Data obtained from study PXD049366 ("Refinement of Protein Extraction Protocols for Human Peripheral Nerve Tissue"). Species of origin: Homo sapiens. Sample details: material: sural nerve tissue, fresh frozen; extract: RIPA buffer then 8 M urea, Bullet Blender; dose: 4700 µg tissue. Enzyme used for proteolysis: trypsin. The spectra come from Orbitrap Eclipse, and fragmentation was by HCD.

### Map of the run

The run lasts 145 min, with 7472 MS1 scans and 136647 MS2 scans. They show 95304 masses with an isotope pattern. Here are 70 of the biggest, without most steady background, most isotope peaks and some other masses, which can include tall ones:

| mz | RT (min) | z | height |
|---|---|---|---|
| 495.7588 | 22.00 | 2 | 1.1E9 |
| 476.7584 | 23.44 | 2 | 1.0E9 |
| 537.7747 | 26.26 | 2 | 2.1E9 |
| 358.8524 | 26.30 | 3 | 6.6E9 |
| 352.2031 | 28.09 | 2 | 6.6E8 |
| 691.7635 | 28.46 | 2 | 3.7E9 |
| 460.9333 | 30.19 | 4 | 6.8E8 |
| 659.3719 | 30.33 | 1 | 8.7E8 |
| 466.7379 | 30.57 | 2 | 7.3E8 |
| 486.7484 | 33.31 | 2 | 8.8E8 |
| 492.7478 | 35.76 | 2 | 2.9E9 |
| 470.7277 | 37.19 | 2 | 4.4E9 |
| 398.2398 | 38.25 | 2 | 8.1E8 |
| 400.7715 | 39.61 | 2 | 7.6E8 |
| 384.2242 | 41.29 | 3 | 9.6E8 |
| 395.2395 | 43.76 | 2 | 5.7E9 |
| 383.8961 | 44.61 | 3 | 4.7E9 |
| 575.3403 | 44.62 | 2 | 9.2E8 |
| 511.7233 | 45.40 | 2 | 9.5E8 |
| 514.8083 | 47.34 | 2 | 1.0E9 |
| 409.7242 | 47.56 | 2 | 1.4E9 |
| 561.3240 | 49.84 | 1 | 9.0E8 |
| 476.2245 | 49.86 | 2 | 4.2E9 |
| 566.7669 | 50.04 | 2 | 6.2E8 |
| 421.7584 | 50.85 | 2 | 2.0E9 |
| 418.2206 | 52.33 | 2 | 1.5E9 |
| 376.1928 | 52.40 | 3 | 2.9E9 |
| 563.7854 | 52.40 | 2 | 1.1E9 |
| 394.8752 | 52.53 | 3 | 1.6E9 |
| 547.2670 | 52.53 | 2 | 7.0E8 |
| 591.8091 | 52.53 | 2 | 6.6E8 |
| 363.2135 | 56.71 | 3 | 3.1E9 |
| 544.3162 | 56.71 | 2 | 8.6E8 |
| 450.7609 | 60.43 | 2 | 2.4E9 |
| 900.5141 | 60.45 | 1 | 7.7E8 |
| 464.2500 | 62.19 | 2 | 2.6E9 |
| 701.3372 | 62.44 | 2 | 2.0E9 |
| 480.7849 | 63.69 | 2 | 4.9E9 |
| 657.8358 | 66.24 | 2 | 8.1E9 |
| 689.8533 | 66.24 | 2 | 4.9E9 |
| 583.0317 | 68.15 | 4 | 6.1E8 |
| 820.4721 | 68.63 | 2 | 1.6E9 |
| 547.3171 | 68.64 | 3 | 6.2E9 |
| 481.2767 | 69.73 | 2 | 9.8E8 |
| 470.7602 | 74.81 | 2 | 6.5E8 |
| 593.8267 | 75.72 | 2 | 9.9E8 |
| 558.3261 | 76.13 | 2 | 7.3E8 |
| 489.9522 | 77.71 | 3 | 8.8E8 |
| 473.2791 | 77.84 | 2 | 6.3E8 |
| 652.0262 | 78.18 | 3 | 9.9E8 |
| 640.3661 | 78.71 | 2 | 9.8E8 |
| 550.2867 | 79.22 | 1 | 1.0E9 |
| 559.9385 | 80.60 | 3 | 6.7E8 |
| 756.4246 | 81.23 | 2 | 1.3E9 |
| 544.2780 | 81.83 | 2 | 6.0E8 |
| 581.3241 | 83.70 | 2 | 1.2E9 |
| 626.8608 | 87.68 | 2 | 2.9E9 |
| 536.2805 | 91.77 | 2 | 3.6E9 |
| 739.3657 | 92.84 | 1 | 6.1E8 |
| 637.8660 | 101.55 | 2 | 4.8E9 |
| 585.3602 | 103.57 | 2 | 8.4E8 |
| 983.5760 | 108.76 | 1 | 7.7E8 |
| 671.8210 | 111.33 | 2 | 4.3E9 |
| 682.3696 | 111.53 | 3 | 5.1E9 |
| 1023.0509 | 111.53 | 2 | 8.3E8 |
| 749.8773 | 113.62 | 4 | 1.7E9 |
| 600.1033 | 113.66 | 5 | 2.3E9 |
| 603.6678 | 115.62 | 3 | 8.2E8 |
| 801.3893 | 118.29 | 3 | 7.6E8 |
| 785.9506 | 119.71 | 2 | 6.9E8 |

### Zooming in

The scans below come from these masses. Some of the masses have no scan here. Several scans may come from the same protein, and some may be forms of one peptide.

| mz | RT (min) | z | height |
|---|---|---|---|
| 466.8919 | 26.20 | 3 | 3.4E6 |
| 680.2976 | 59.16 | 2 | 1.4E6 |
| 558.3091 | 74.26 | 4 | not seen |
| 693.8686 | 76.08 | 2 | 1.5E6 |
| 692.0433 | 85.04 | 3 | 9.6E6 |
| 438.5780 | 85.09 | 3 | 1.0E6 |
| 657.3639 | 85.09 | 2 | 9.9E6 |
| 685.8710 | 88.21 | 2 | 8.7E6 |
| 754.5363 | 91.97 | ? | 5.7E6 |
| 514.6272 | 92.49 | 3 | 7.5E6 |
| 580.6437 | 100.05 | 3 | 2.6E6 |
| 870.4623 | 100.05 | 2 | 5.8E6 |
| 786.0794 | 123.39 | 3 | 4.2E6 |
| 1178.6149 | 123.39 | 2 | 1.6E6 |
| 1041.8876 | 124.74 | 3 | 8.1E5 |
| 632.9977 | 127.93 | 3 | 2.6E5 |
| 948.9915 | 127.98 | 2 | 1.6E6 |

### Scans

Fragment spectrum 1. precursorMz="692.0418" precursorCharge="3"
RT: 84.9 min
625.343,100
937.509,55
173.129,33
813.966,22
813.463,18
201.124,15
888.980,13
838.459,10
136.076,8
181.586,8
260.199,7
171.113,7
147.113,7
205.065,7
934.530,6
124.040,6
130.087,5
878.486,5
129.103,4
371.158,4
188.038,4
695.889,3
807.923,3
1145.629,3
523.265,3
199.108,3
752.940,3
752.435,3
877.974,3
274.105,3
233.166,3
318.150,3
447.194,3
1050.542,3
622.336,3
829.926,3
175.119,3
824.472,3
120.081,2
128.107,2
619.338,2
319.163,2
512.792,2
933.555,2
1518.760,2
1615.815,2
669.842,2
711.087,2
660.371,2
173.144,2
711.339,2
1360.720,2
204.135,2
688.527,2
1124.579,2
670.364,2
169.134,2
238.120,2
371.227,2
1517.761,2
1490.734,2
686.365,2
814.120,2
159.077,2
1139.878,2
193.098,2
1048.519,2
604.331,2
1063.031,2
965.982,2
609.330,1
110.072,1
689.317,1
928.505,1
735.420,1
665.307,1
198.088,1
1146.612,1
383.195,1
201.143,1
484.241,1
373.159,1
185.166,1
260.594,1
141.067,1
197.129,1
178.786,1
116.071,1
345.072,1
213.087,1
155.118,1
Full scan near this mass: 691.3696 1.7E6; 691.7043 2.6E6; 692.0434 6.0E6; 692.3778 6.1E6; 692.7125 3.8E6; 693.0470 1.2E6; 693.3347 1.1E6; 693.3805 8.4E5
Annotation: 129.103 y1-H2O; 130.087 y1-NH3; 136.076 Imm-Y; 147.113 y1; 173.129 a2; 201.124 b2; 260.199 y2; 274.105 int(TGD); 371.158 int(PTGD); 371.227 y3-H2O; 484.241 int(PTGDL); 512.792 b10++; 609.330 y5; 625.343 y18+++; 660.371 y12++; 686.365 p-NH3+++; 695.889 y13++; 752.435 y14++; 752.940 y14++ isotope; 838.459 y16++; 888.980 y17++; 928.505 y18-H2O++; 937.509 y18++; 1050.542 y10
Best candidate: TVPTGDLALRPGTVSGYEIK
ID confidence: very high
Lower-ranked matches: n/a
Source protein: Periaxin (PRX, Q9BXM0)

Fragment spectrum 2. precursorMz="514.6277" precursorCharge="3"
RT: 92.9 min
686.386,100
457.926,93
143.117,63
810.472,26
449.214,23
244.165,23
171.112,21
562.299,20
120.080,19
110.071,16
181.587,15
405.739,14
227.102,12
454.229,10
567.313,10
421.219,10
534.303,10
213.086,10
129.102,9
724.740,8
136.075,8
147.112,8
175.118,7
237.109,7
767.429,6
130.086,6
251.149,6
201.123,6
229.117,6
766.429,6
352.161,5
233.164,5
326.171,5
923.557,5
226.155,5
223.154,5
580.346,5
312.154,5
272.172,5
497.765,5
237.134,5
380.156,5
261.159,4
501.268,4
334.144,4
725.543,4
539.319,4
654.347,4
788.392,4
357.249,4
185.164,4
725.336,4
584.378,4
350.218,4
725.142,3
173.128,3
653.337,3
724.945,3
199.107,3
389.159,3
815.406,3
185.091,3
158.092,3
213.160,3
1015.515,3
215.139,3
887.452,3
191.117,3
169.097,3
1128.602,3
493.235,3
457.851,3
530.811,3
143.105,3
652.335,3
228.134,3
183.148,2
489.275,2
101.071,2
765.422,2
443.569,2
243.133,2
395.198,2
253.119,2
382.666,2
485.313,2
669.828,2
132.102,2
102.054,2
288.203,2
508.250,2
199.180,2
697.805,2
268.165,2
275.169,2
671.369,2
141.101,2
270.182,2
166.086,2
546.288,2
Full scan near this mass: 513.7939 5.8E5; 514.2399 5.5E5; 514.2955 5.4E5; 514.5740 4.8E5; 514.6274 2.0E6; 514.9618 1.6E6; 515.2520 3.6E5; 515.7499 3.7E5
Annotation: 101.071 Imm-Q; 102.054 Imm-E; 110.071 Imm-H; 129.102 y1-H2O; 130.086 y1-NH3; 143.117 a2; 147.112 y1; 171.112 b2; 226.155 y2-H2O; 244.165 y2; 268.165 b3; 312.154 int(VPD); 326.171 int(PEV); 350.218 int(VHL); 352.161 int(DVH); 357.249 y3; 405.739 y7++; 449.214 int(PDVH); 454.229 int(PEVQ); 457.926 y12+++; 485.313 y4; 530.811 y9++; 562.299 int(PDVHL); 567.313 int(PEVQL); 580.346 y10++; 584.378 y5; 686.386 y12++; 810.472 y7; 923.557 y8
Best candidate: AVPDVHLPEVQLPK
ID confidence: very high
Lower-ranked matches: n/a
Source protein: Periaxin (PRX, Q9BXM0)

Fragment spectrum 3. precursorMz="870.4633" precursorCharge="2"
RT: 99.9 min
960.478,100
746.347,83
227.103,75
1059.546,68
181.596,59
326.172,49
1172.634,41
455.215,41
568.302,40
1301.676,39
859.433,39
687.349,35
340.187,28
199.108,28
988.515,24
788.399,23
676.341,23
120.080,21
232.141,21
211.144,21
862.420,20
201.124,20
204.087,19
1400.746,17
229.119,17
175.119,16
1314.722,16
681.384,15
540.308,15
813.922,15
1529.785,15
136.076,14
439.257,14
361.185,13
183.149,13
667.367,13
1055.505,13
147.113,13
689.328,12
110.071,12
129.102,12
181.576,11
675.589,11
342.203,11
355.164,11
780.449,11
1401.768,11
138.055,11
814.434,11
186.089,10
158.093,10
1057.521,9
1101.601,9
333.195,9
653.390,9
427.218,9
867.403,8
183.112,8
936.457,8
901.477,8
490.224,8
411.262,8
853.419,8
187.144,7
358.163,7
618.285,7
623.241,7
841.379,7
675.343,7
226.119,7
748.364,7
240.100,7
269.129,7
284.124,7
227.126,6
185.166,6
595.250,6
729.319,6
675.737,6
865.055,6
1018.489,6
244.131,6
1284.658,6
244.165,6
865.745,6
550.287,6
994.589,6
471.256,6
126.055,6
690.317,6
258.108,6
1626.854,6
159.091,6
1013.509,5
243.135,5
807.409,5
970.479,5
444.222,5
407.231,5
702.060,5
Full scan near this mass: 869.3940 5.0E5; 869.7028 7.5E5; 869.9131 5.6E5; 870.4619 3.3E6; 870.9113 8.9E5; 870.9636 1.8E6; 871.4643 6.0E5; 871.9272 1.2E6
Annotation: 158.093 y1-NH3; 175.119 y1; 183.112 int(VT-H2O); 183.149 a2; 199.108 int(PE-CO); 201.124 int(VT); 211.144 b2; 227.103 int(PE); 229.119 int(EV); 232.141 y2; 240.100 int(QE-H2O); 243.135 int(EL); 258.108 int(QE); 326.172 int(PEV); 340.187 b3; 342.203 int(VEL); 358.163 int(EVE); 361.185 y3; 411.262 a4; 439.257 b4; 455.215 int(PEVE); 490.224 y4; 540.308 a5; 550.287 b5-H2O; 568.302 b5; 618.285 y5; 653.390 a6; 667.367 int(PEVELV); 681.384 b6; 689.328 y6; 729.319 y7-NH3; 746.347 y7; 780.449 b7; 813.922 y15++; 859.433 y8; 960.478 y9; 994.589 b9; 1059.546 y10; 1172.634 y11; 1284.658 y12-NH3; 1301.676 y12; 1400.746 y13; 1529.785 y14; 1626.854 y15
Best candidate: IPEVELVTLGAQEEGR
ID confidence: very high
Lower-ranked matches: n/a
Source protein: Periaxin (PRX, Q9BXM0)

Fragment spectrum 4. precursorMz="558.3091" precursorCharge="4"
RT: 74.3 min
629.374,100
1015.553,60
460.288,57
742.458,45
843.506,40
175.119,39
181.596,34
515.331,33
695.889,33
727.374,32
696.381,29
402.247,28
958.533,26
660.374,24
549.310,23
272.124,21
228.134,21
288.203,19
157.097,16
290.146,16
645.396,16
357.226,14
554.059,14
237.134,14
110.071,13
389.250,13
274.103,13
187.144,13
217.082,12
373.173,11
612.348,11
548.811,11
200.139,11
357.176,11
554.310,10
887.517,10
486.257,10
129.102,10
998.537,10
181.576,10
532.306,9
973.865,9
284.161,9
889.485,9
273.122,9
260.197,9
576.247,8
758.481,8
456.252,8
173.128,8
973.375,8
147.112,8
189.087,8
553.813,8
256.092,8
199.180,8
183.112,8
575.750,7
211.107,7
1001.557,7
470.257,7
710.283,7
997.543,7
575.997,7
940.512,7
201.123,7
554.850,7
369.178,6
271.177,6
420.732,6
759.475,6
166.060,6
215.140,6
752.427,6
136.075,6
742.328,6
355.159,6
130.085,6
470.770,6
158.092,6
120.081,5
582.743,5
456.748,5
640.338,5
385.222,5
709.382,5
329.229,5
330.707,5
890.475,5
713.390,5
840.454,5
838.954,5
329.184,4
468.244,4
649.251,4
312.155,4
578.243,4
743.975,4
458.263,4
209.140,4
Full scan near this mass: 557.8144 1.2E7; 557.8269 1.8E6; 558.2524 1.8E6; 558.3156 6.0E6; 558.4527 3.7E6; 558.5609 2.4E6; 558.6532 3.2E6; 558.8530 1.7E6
Relative to scan 1, the neutral mass is about 156.10 Da heavier. The peaks in common include scan 1's y1, y2, y12++, y13++ and y14++. Shifted by that mass: that scan's b2 to 357.226 (b3 here).
Annotation: 129.102 y1-H2O; 130.085 y1-NH3; 136.075 Imm-Y; 147.112 y1; 260.197 y2; 329.229 a3; 357.226 b3; 420.732 b8++; 456.252 b9++; 468.244 y9-H2O++; 553.813 p-H2O++++; 554.059 p-NH3++++; 554.310 p-NH3++++ isotope; 612.348 b6; 660.374 y12++; 695.889 y13++; 727.374 b7; 752.427 y14++; 840.454 b8
Best candidate: RTVPTGDLALRPGTVSGYEIK
ID confidence: high
Lower-ranked matches: n/a
Source protein: Periaxin (PRX, Q9BXM0)
Further peaks fit a co-eluting peptide: VGDTLNLNLR (2+, m/z 557.81): 157.097 b2; 175.119 y1; 272.124 b3; 288.203 y2; 373.173 b4; 402.247 y3; 486.257 b5; 515.331 y4; 629.374 y5; 742.458 y6; 843.506 y7; 940.512 b9; 958.533 y8; 1015.553 y9

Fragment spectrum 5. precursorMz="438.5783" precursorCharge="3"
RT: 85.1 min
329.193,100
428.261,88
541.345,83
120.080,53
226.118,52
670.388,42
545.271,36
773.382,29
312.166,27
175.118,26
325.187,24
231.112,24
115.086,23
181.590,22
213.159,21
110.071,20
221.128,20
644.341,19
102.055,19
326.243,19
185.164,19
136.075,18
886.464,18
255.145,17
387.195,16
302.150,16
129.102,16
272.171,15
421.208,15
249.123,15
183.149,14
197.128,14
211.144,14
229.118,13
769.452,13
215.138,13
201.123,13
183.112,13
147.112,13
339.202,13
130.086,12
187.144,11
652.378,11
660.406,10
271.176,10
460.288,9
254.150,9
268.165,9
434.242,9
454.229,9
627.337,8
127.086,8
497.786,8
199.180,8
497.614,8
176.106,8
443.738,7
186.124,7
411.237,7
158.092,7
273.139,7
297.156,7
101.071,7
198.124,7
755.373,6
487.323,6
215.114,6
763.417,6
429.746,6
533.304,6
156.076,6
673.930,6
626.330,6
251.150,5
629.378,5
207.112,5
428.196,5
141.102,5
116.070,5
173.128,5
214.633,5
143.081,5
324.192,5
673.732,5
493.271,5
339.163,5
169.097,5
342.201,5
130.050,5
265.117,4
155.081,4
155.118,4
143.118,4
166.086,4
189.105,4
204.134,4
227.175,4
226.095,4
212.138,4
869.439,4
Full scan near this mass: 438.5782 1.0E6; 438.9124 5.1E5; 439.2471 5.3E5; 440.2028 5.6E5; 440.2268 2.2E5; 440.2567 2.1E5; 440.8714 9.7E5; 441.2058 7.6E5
Annotation: 101.071 Imm-Q; 102.055 Imm-E; 120.080 Imm-F; 127.086 int(GP-CO); 141.102 int(AP-CO); 155.081 int(GP); 158.092 y1-NH3; 169.097 int(AP); 175.118 y1; 185.164 int(LV-CO); 198.124 int(PQ-CO); 201.123 int(VE-CO); 213.159 int(LV); 214.633 y4++; 221.128 a2; 226.118 int(PQ); 229.118 int(VE); 231.112 b2-H2O; 249.123 b2; 254.150 int(VGP); 255.145 y2-NH3; 271.176 y5++; 272.171 y2; 297.156 int(APQ); 302.150 b3-H2O; 312.166 y3-NH3; 324.192 int(VEL-H2O); 325.187 int(PQV); 329.193 y3; 342.201 int(VEL); 411.237 y4-NH3; 428.261 y4; 454.229 int(PQVE); 497.786 y9++; 533.304 y10++; 541.345 y5; 545.271 b5; 626.330 b6-H2O; 644.341 b6; 652.378 y6-H2O; 670.388 y6; 755.373 b7-H2O; 769.452 y7; 773.382 b7; 869.439 b8-NH3; 886.464 b8
Best candidate: FTAPQVELVGPR
ID confidence: very high
Lower-ranked matches: n/a
Source protein: Periaxin (PRX, Q9BXM0)

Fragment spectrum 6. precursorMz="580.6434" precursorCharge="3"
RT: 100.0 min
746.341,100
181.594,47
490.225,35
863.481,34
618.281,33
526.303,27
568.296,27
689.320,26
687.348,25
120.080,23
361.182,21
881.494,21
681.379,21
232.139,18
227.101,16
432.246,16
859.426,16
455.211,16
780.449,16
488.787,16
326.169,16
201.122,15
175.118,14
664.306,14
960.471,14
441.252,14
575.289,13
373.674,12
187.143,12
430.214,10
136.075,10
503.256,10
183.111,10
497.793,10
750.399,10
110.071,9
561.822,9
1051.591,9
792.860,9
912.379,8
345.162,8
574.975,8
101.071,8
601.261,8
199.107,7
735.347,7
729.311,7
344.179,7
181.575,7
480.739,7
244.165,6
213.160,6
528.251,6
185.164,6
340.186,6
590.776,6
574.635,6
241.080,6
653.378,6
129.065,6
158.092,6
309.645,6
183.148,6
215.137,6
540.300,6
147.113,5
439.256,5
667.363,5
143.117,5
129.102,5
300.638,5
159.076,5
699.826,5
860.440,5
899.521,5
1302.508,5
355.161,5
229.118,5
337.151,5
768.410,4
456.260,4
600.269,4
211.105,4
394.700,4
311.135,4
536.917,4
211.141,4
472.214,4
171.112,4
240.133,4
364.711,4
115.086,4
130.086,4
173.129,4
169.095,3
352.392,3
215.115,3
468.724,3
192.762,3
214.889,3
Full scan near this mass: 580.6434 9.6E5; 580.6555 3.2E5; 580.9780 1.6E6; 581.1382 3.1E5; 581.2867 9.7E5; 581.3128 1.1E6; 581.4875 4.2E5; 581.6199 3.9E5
Same neutral mass as scan 3, in a different charge state and at about the same time. Shared peaks include scan 3's y2, y3, y4, y5, y6, y7, y8 and y9.
Annotation: 101.071 Imm-Q; 129.065 int(GA); 143.117 int(LG-CO); 158.092 y1-NH3; 171.112 int(LG); 173.129 int(VT-CO); 175.118 y1; 183.111 int(VT-H2O); 183.148 a2; 185.164 int(LV-CO); 187.143 int(TL-CO); 199.107 int(PE-CO); 201.122 int(VT); 211.105 int(EV-H2O); 211.141 b2; 213.160 int(LV); 215.115 y2-NH3; 215.137 int(TL); 227.101 int(PE); 229.118 int(EV); 232.139 y2; 300.638 y5-H2O++; 309.645 y5++; 326.169 int(PEV); 340.186 b3; 345.162 y6++; 361.182 y3; 373.674 y7++; 430.214 y8++; 439.256 b4; 455.211 int(PEVE); 472.214 y4-H2O; 480.739 y9++; 490.225 y4; 540.300 a5; 568.296 b5; 574.635 p-H2O+++; 574.975 p-H2O+++ isotope; 600.269 y5-H2O; 601.261 y5-NH3; 618.281 y5; 667.363 int(PEVELV); 681.379 b6; 689.320 y6; 729.311 y7-NH3; 746.341 y7; 780.449 b7; 859.426 y8; 863.481 b8-H2O; 881.494 b8; 960.471 y9; 1051.591 b10
Best candidate: IPEVELVTLGAQEEGR
ID confidence: very high
Lower-ranked matches: n/a
Source protein: Periaxin (PRX, Q9BXM0)

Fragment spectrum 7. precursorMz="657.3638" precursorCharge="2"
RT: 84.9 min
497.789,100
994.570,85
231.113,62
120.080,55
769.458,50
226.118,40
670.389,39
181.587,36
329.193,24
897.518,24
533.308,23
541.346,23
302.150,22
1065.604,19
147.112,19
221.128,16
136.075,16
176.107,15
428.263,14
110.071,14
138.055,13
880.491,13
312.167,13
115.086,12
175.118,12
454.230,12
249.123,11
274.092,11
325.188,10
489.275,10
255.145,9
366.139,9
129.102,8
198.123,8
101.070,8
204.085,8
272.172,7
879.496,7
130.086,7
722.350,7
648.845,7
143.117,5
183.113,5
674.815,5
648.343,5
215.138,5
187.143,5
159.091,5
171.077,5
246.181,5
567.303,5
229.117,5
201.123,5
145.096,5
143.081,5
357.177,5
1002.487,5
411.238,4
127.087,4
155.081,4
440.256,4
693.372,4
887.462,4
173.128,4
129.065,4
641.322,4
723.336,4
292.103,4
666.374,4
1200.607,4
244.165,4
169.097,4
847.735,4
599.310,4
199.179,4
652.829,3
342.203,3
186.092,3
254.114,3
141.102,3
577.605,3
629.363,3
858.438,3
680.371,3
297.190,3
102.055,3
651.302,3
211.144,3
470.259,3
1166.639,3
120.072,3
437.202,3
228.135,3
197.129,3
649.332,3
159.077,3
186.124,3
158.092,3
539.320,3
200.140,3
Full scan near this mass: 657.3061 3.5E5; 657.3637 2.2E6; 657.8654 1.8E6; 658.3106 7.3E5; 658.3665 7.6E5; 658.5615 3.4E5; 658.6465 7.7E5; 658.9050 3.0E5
The same neutral mass as scan 5, at another charge and at about the same time. Shared peaks include scan 5's y2, y3, y4, y5, y6, y7, y9++ and y10++.
Annotation: 101.070 Imm-Q; 102.055 Imm-E; 120.080 Imm-F; 127.087 int(GP-CO); 141.102 int(AP-CO); 155.081 int(GP); 158.092 y1-NH3; 169.097 int(AP); 175.118 y1; 198.123 int(PQ-CO); 200.140 int(QV-CO); 201.123 int(VE-CO); 221.128 a2; 226.118 int(PQ); 228.135 int(QV); 229.117 int(VE); 231.113 b2-H2O; 249.123 b2; 255.145 y2-NH3; 272.172 y2; 302.150 b3-H2O; 312.167 y3-NH3; 325.188 int(PQV); 329.193 y3; 342.203 int(VEL); 357.177 int(QVE); 411.238 y4-NH3; 428.263 y4; 440.256 y8-H2O++; 454.230 int(PQVE); 470.259 int(QVEL); 489.275 y9-NH3++; 497.789 y9++; 533.308 y10++; 541.346 y5; 648.845 p-NH3++; 670.389 y6; 769.458 y7; 879.496 y8-H2O; 880.491 y8-NH3; 897.518 y8; 994.570 y9; 1065.604 y10
Best candidate: FTAPQVELVGPR
ID confidence: very high
Lower-ranked matches: n/a
Source protein: Periaxin (PRX, Q9BXM0)

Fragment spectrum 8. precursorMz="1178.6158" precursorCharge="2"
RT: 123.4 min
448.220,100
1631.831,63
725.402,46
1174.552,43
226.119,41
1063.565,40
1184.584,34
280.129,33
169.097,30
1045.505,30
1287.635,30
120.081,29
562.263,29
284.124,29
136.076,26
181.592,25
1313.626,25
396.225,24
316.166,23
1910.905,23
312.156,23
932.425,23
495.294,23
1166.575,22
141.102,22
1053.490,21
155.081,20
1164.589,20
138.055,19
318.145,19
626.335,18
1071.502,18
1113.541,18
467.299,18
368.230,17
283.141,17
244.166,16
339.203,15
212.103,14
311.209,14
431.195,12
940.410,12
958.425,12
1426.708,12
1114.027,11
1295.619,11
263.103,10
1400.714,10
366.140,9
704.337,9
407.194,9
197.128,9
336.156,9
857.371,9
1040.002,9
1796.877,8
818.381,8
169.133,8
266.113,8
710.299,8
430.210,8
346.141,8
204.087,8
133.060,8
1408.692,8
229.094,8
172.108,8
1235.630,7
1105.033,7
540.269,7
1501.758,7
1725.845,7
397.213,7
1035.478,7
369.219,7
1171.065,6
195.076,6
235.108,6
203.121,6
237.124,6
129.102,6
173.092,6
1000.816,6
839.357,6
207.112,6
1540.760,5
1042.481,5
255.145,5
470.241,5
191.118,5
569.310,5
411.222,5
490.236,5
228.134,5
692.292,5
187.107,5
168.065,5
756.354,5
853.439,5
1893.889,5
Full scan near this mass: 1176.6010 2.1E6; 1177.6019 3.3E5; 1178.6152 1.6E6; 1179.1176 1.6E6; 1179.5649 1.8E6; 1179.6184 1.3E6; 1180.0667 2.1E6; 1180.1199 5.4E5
Annotation: 120.081 Imm-F; 129.102 y1-H2O; 203.121 a2; 244.166 y2; 569.310 b6; 626.335 b7; 725.402 b8; 853.439 y7; 1063.565 y21++; 1164.589 y10; 1235.630 y11; 1631.831 y15
Best candidate: MVPGALGVPADLAPVDVEFSFPK
ID confidence: high
Lower-ranked matches: n/a
Source protein: Periaxin (PRX, Q9BXM0)

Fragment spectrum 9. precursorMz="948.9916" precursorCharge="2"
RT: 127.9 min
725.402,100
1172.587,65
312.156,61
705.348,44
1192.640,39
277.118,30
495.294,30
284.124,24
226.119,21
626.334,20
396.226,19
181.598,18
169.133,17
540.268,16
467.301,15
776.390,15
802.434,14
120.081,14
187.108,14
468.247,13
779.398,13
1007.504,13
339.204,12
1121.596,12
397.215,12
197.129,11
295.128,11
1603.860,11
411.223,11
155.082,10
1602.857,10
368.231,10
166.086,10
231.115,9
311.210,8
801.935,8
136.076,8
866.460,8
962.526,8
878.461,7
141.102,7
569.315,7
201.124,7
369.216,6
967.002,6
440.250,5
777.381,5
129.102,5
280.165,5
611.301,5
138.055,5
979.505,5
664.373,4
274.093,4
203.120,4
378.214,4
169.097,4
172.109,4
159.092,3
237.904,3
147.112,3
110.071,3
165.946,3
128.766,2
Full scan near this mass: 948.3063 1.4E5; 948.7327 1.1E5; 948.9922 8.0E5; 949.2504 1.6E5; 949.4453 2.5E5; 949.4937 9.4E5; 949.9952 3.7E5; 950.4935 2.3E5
Compared with scan 8, this peptide measures about 459.25 Da lighter. Shared peaks include that scan's b6, b7 and b8. Shifted by that mass: scan 8's y10 to 705.348 (y6 here), y11 to 776.390 (y7 here), y15 to 1172.587 (y11 here).
Annotation: 120.081 Imm-F; 141.102 int(PA-CO); 155.082 int(PG); 166.086 y1; 169.097 int(PA); 169.133 int(VP-CO); 197.129 int(VP); 203.120 a2; 226.119 int(PGA); 231.115 b2; 277.118 y2-H2O; 284.124 int(PAD); 295.128 y2; 312.156 int(PVD); 339.204 int(PGAL); 396.226 int(PGALG); 411.223 int(PVDV); 468.247 int(PADLA); 495.294 int(PGALGV); 540.268 int(PVDVE); 569.315 b6; 626.334 b7; 705.348 y6; 725.402 b8; 776.390 y7; 1121.596 b12; 1172.587 y11; 1192.640 b13; 1602.857 b17; 1603.860 b17 isotope
Best candidate: MVPGALGVPADLAPVDVEF
ID confidence: high
Lower-ranked matches: n/a
Source protein: Periaxin (PRX, Q9BXM0)

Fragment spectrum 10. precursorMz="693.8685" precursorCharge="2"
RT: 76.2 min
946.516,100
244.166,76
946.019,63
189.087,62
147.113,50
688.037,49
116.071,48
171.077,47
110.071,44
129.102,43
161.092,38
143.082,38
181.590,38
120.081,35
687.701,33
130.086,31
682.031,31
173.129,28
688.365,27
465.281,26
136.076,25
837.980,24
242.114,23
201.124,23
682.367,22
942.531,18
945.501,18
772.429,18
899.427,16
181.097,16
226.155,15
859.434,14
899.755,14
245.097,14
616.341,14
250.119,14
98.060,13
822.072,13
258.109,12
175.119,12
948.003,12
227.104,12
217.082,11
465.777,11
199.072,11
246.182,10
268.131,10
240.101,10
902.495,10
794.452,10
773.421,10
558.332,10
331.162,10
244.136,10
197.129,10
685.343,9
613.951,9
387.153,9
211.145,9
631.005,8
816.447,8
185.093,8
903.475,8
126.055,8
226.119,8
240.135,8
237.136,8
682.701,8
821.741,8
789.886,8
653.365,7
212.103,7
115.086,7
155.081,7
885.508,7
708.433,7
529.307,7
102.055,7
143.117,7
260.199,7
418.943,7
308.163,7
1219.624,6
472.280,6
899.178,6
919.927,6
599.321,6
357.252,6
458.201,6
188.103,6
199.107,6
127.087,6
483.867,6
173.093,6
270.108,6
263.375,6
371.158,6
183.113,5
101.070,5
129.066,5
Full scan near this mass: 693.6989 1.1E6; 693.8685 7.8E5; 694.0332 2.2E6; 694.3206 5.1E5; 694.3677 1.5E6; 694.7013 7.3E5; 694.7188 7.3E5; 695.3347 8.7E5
Annotation: 102.055 Imm-E; 129.102 y1-H2O; 130.086 y1-NH3; 147.113 y1; 181.097 b2-CH4SO; 245.097 b2; 246.182 y2; 268.131 b3-CH4SO; 472.280 y4; 529.307 y5; 616.341 y6; 685.343 p-NH3++; 772.429 y8; 885.508 y9; 942.531 y10
Best candidate: M(+15.99)PSLGIGVSGPEVK
ID confidence: high
Lower-ranked matches: n/a
Source protein: Periaxin (PRX, Q9BXM0)

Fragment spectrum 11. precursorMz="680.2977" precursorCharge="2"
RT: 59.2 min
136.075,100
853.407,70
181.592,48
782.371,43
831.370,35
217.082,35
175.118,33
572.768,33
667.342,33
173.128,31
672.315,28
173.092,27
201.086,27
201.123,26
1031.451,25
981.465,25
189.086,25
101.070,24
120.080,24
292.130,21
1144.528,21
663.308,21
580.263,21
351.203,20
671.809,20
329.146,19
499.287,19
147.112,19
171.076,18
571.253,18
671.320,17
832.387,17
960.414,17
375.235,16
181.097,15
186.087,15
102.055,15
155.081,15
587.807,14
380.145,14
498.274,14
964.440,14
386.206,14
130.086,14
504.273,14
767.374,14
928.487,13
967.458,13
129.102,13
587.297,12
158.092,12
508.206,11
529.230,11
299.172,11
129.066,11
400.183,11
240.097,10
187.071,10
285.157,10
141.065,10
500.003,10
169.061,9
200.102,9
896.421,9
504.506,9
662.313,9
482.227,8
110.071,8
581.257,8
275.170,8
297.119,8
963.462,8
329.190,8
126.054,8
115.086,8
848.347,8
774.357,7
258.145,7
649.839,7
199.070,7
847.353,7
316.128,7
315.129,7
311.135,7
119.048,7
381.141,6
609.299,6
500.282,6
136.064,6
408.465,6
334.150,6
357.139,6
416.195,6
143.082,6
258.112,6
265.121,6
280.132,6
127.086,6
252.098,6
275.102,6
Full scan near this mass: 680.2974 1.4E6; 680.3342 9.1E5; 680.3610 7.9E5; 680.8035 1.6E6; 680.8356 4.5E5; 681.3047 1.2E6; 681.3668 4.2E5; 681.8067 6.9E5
Annotation: 101.070 Imm-Q; 102.055 Imm-E; 120.080 Imm-F; 129.102 y1-H2O; 130.086 y1-NH3; 147.112 y1; 173.092 a2; 201.086 b2; 311.135 b3-H2O; 329.146 b3; 351.203 y3; 400.183 b4; 416.195 y7++; 498.274 y4; 529.230 b5; 571.253 y10-H2O++; 580.263 y10++; 609.299 y5-H2O; 767.374 y7-CH4SO; 774.357 y6; 831.370 y7; 896.421 y8-CH4SO; 960.414 y8; 967.458 y9-CH4SO; 1031.451 y9
Best candidate: AEQAEGM(+15.99)EFGFK
ID confidence: very high
Lower-ranked matches: n/a
Source protein: Periaxin (PRX, Q9BXM0)
Further peaks fit a co-eluting peptide: SEYQADYESLR (2+, m/z 680.81): 175.118 y1; 217.082 b2; 375.235 y3; 380.145 b3; 508.206 b4; 667.342 y5; 782.371 y6; 853.407 y7; 981.465 y8; 1144.528 y9

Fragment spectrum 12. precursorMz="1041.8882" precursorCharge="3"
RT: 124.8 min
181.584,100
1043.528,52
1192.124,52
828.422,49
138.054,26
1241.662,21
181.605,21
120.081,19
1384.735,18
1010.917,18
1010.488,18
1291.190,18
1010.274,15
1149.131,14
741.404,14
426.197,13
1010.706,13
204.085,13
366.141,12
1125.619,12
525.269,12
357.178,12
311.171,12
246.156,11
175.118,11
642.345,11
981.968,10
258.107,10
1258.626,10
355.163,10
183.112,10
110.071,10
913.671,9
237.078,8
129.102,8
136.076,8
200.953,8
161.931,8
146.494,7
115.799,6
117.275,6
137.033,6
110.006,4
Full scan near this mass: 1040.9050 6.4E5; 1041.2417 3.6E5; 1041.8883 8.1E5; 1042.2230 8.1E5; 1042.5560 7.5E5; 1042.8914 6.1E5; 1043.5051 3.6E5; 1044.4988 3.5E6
Annotation: 175.118 y1; 246.156 y2; 258.107 b3; 355.163 int(PGAE); 357.178 b4; 426.197 b5-H2O; 525.269 b6-H2O; 642.345 b7; 741.404 b8; 828.422 y8; 1125.619 y11; 1192.124 y24++; 1241.662 y25++; 1291.190 y26++
Best candidate: EGAVSVVVPTLDVAAPTVGVDLALPGAEVEAR, carrying a sodium ion in place of a proton (+21.982 Da) at an undetermined site
ID confidence: low
Lower-ranked matches: n/a
Source protein: Periaxin (PRX, Q9BXM0), if the peptide is right

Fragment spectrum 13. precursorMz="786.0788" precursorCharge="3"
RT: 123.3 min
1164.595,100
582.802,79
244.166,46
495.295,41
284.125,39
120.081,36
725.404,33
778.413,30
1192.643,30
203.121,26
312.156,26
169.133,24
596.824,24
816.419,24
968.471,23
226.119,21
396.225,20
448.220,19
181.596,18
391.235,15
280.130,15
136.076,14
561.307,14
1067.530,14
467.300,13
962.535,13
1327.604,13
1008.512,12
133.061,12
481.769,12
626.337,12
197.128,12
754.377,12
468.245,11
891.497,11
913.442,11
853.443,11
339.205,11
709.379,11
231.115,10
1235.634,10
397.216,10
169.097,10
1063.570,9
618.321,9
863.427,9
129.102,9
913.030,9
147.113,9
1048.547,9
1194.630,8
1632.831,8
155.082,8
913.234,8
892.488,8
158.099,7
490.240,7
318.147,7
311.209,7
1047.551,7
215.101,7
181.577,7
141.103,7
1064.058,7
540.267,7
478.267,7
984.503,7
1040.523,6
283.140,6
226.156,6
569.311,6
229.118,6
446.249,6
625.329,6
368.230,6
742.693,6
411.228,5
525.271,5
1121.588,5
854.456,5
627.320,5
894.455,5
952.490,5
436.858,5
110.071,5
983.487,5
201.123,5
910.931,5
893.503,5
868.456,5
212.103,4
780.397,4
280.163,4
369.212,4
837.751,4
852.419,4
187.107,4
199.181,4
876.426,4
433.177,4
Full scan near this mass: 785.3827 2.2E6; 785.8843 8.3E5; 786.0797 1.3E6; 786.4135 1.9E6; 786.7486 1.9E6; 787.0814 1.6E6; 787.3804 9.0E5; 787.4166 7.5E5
Same neutral mass as scan 8, at another charge and at about the same time. Recurring here: that scan's b6, b7, b8, y2, y7, y10, y11 and y21++.
Annotation: 120.081 Imm-F; 129.102 y1-H2O; 141.103 int(PA-CO); 147.113 y1; 155.082 int(PG); 169.097 int(PA); 169.133 int(VP-CO); 187.107 int(VD-CO); 197.128 int(VP); 201.123 int(DL-CO); 203.121 a2; 215.101 int(VD); 226.119 int(PGA); 226.156 y2-H2O; 229.118 int(DL); 231.115 b2; 244.166 y2; 284.125 int(PAD); 312.156 int(PVD); 339.205 int(PGAL); 391.235 y3; 396.225 int(PGALG); 468.245 int(PADLA); 478.267 y4; 495.295 int(PGALGV); 525.271 y9-H2O++; 540.267 int(PVDVE); 569.311 b6; 582.802 y10++; 618.321 y11++; 625.329 y5; 626.337 b7; 709.379 y21+++; 725.404 b8; 754.377 y6; 780.397 p-NH3+++; 816.419 y15++; 853.443 y7; 893.503 b10; 894.455 y17++; 968.471 y8; 1008.512 b11; 1063.570 y21++; 1067.530 y9; 1121.588 b12; 1164.595 y10; 1192.643 b13; 1235.634 y11
Best candidate: MVPGALGVPADLAPVDVEFSFPK
ID confidence: very high
Lower-ranked matches: n/a
Source protein: Periaxin (PRX, Q9BXM0)

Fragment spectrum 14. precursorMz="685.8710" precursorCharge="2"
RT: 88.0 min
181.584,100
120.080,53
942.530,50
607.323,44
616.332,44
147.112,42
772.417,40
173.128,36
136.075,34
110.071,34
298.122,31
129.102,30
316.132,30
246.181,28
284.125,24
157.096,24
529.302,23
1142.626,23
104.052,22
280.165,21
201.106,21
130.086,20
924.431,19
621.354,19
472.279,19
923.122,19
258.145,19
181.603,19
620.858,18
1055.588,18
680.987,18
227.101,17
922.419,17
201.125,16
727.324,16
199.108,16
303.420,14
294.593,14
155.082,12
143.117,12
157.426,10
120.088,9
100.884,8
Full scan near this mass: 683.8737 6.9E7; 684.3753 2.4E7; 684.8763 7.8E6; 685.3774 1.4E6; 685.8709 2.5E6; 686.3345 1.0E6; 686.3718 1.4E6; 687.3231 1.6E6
Against scan 10, this peptide measures about 16.00 Da lighter. The peaks in common include scan 10's y1, y2, y4, y5, y6, y8 and y10.
Annotation: 104.052 Imm-M; 129.102 y1-H2O; 130.086 y1-NH3; 147.112 y1; 201.106 a2; 246.181 y2; 258.145 int(SLG); 284.125 int(GPE); 298.122 b3-H2O; 316.132 b3; 472.279 y4; 529.302 y5; 616.332 y6; 772.417 y8; 942.530 y10; 1142.626 y12
Best candidate: MPSLGIGVSGPEVK
ID confidence: very high
Lower-ranked matches: n/a
Source protein: Periaxin (PRX, Q9BXM0)

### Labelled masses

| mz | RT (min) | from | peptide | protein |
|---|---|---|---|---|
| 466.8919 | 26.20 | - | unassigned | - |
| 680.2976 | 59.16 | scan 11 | AEQAEGM(+15.99)EFGFK | PRX |
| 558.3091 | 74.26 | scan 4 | RTVPTGDLALRPGTVSGYEIK | PRX |
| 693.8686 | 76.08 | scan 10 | M(+15.99)PSLGIGVSGPEVK | PRX |
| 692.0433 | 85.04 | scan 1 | TVPTGDLALRPGTVSGYEIK | PRX |
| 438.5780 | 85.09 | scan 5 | FTAPQVELVGPR | PRX |
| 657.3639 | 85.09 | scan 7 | FTAPQVELVGPR | PRX |
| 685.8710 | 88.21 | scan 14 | MPSLGIGVSGPEVK | PRX |
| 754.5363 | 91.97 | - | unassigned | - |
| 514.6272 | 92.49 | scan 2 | AVPDVHLPEVQLPK | PRX |
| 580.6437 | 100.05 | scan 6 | IPEVELVTLGAQEEGR | PRX |
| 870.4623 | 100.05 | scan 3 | IPEVELVTLGAQEEGR | PRX |
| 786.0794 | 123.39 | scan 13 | MVPGALGVPADLAPVDVEFSFPK | PRX |
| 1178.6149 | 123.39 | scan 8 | MVPGALGVPADLAPVDVEFSFPK | PRX |
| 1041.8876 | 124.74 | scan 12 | EGAVSVVVPTLDVAAPTVGVDLALPGAEVEAR and a sodium ion in place of a proton (+21.982 Da), position not fixed by the fragments (only a guess) | PRX, if the peptide is right |
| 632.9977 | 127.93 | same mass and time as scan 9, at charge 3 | MVPGALGVPADLAPVDVEF | PRX |
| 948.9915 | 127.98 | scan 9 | MVPGALGVPADLAPVDVEF | PRX |

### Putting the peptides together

- Scans 1, 2, 3, 4, 5, 6, 7, 8, 9, 10, 11, 13 and 14: 9 peptides of Periaxin (PRX, Q9BXM0). These scans cover residues 98-118, 140-162, 229-240, 422-435, 612-625, 789-800 and 1096-1111 of its 1461 residues. Scan 12 may belong here too.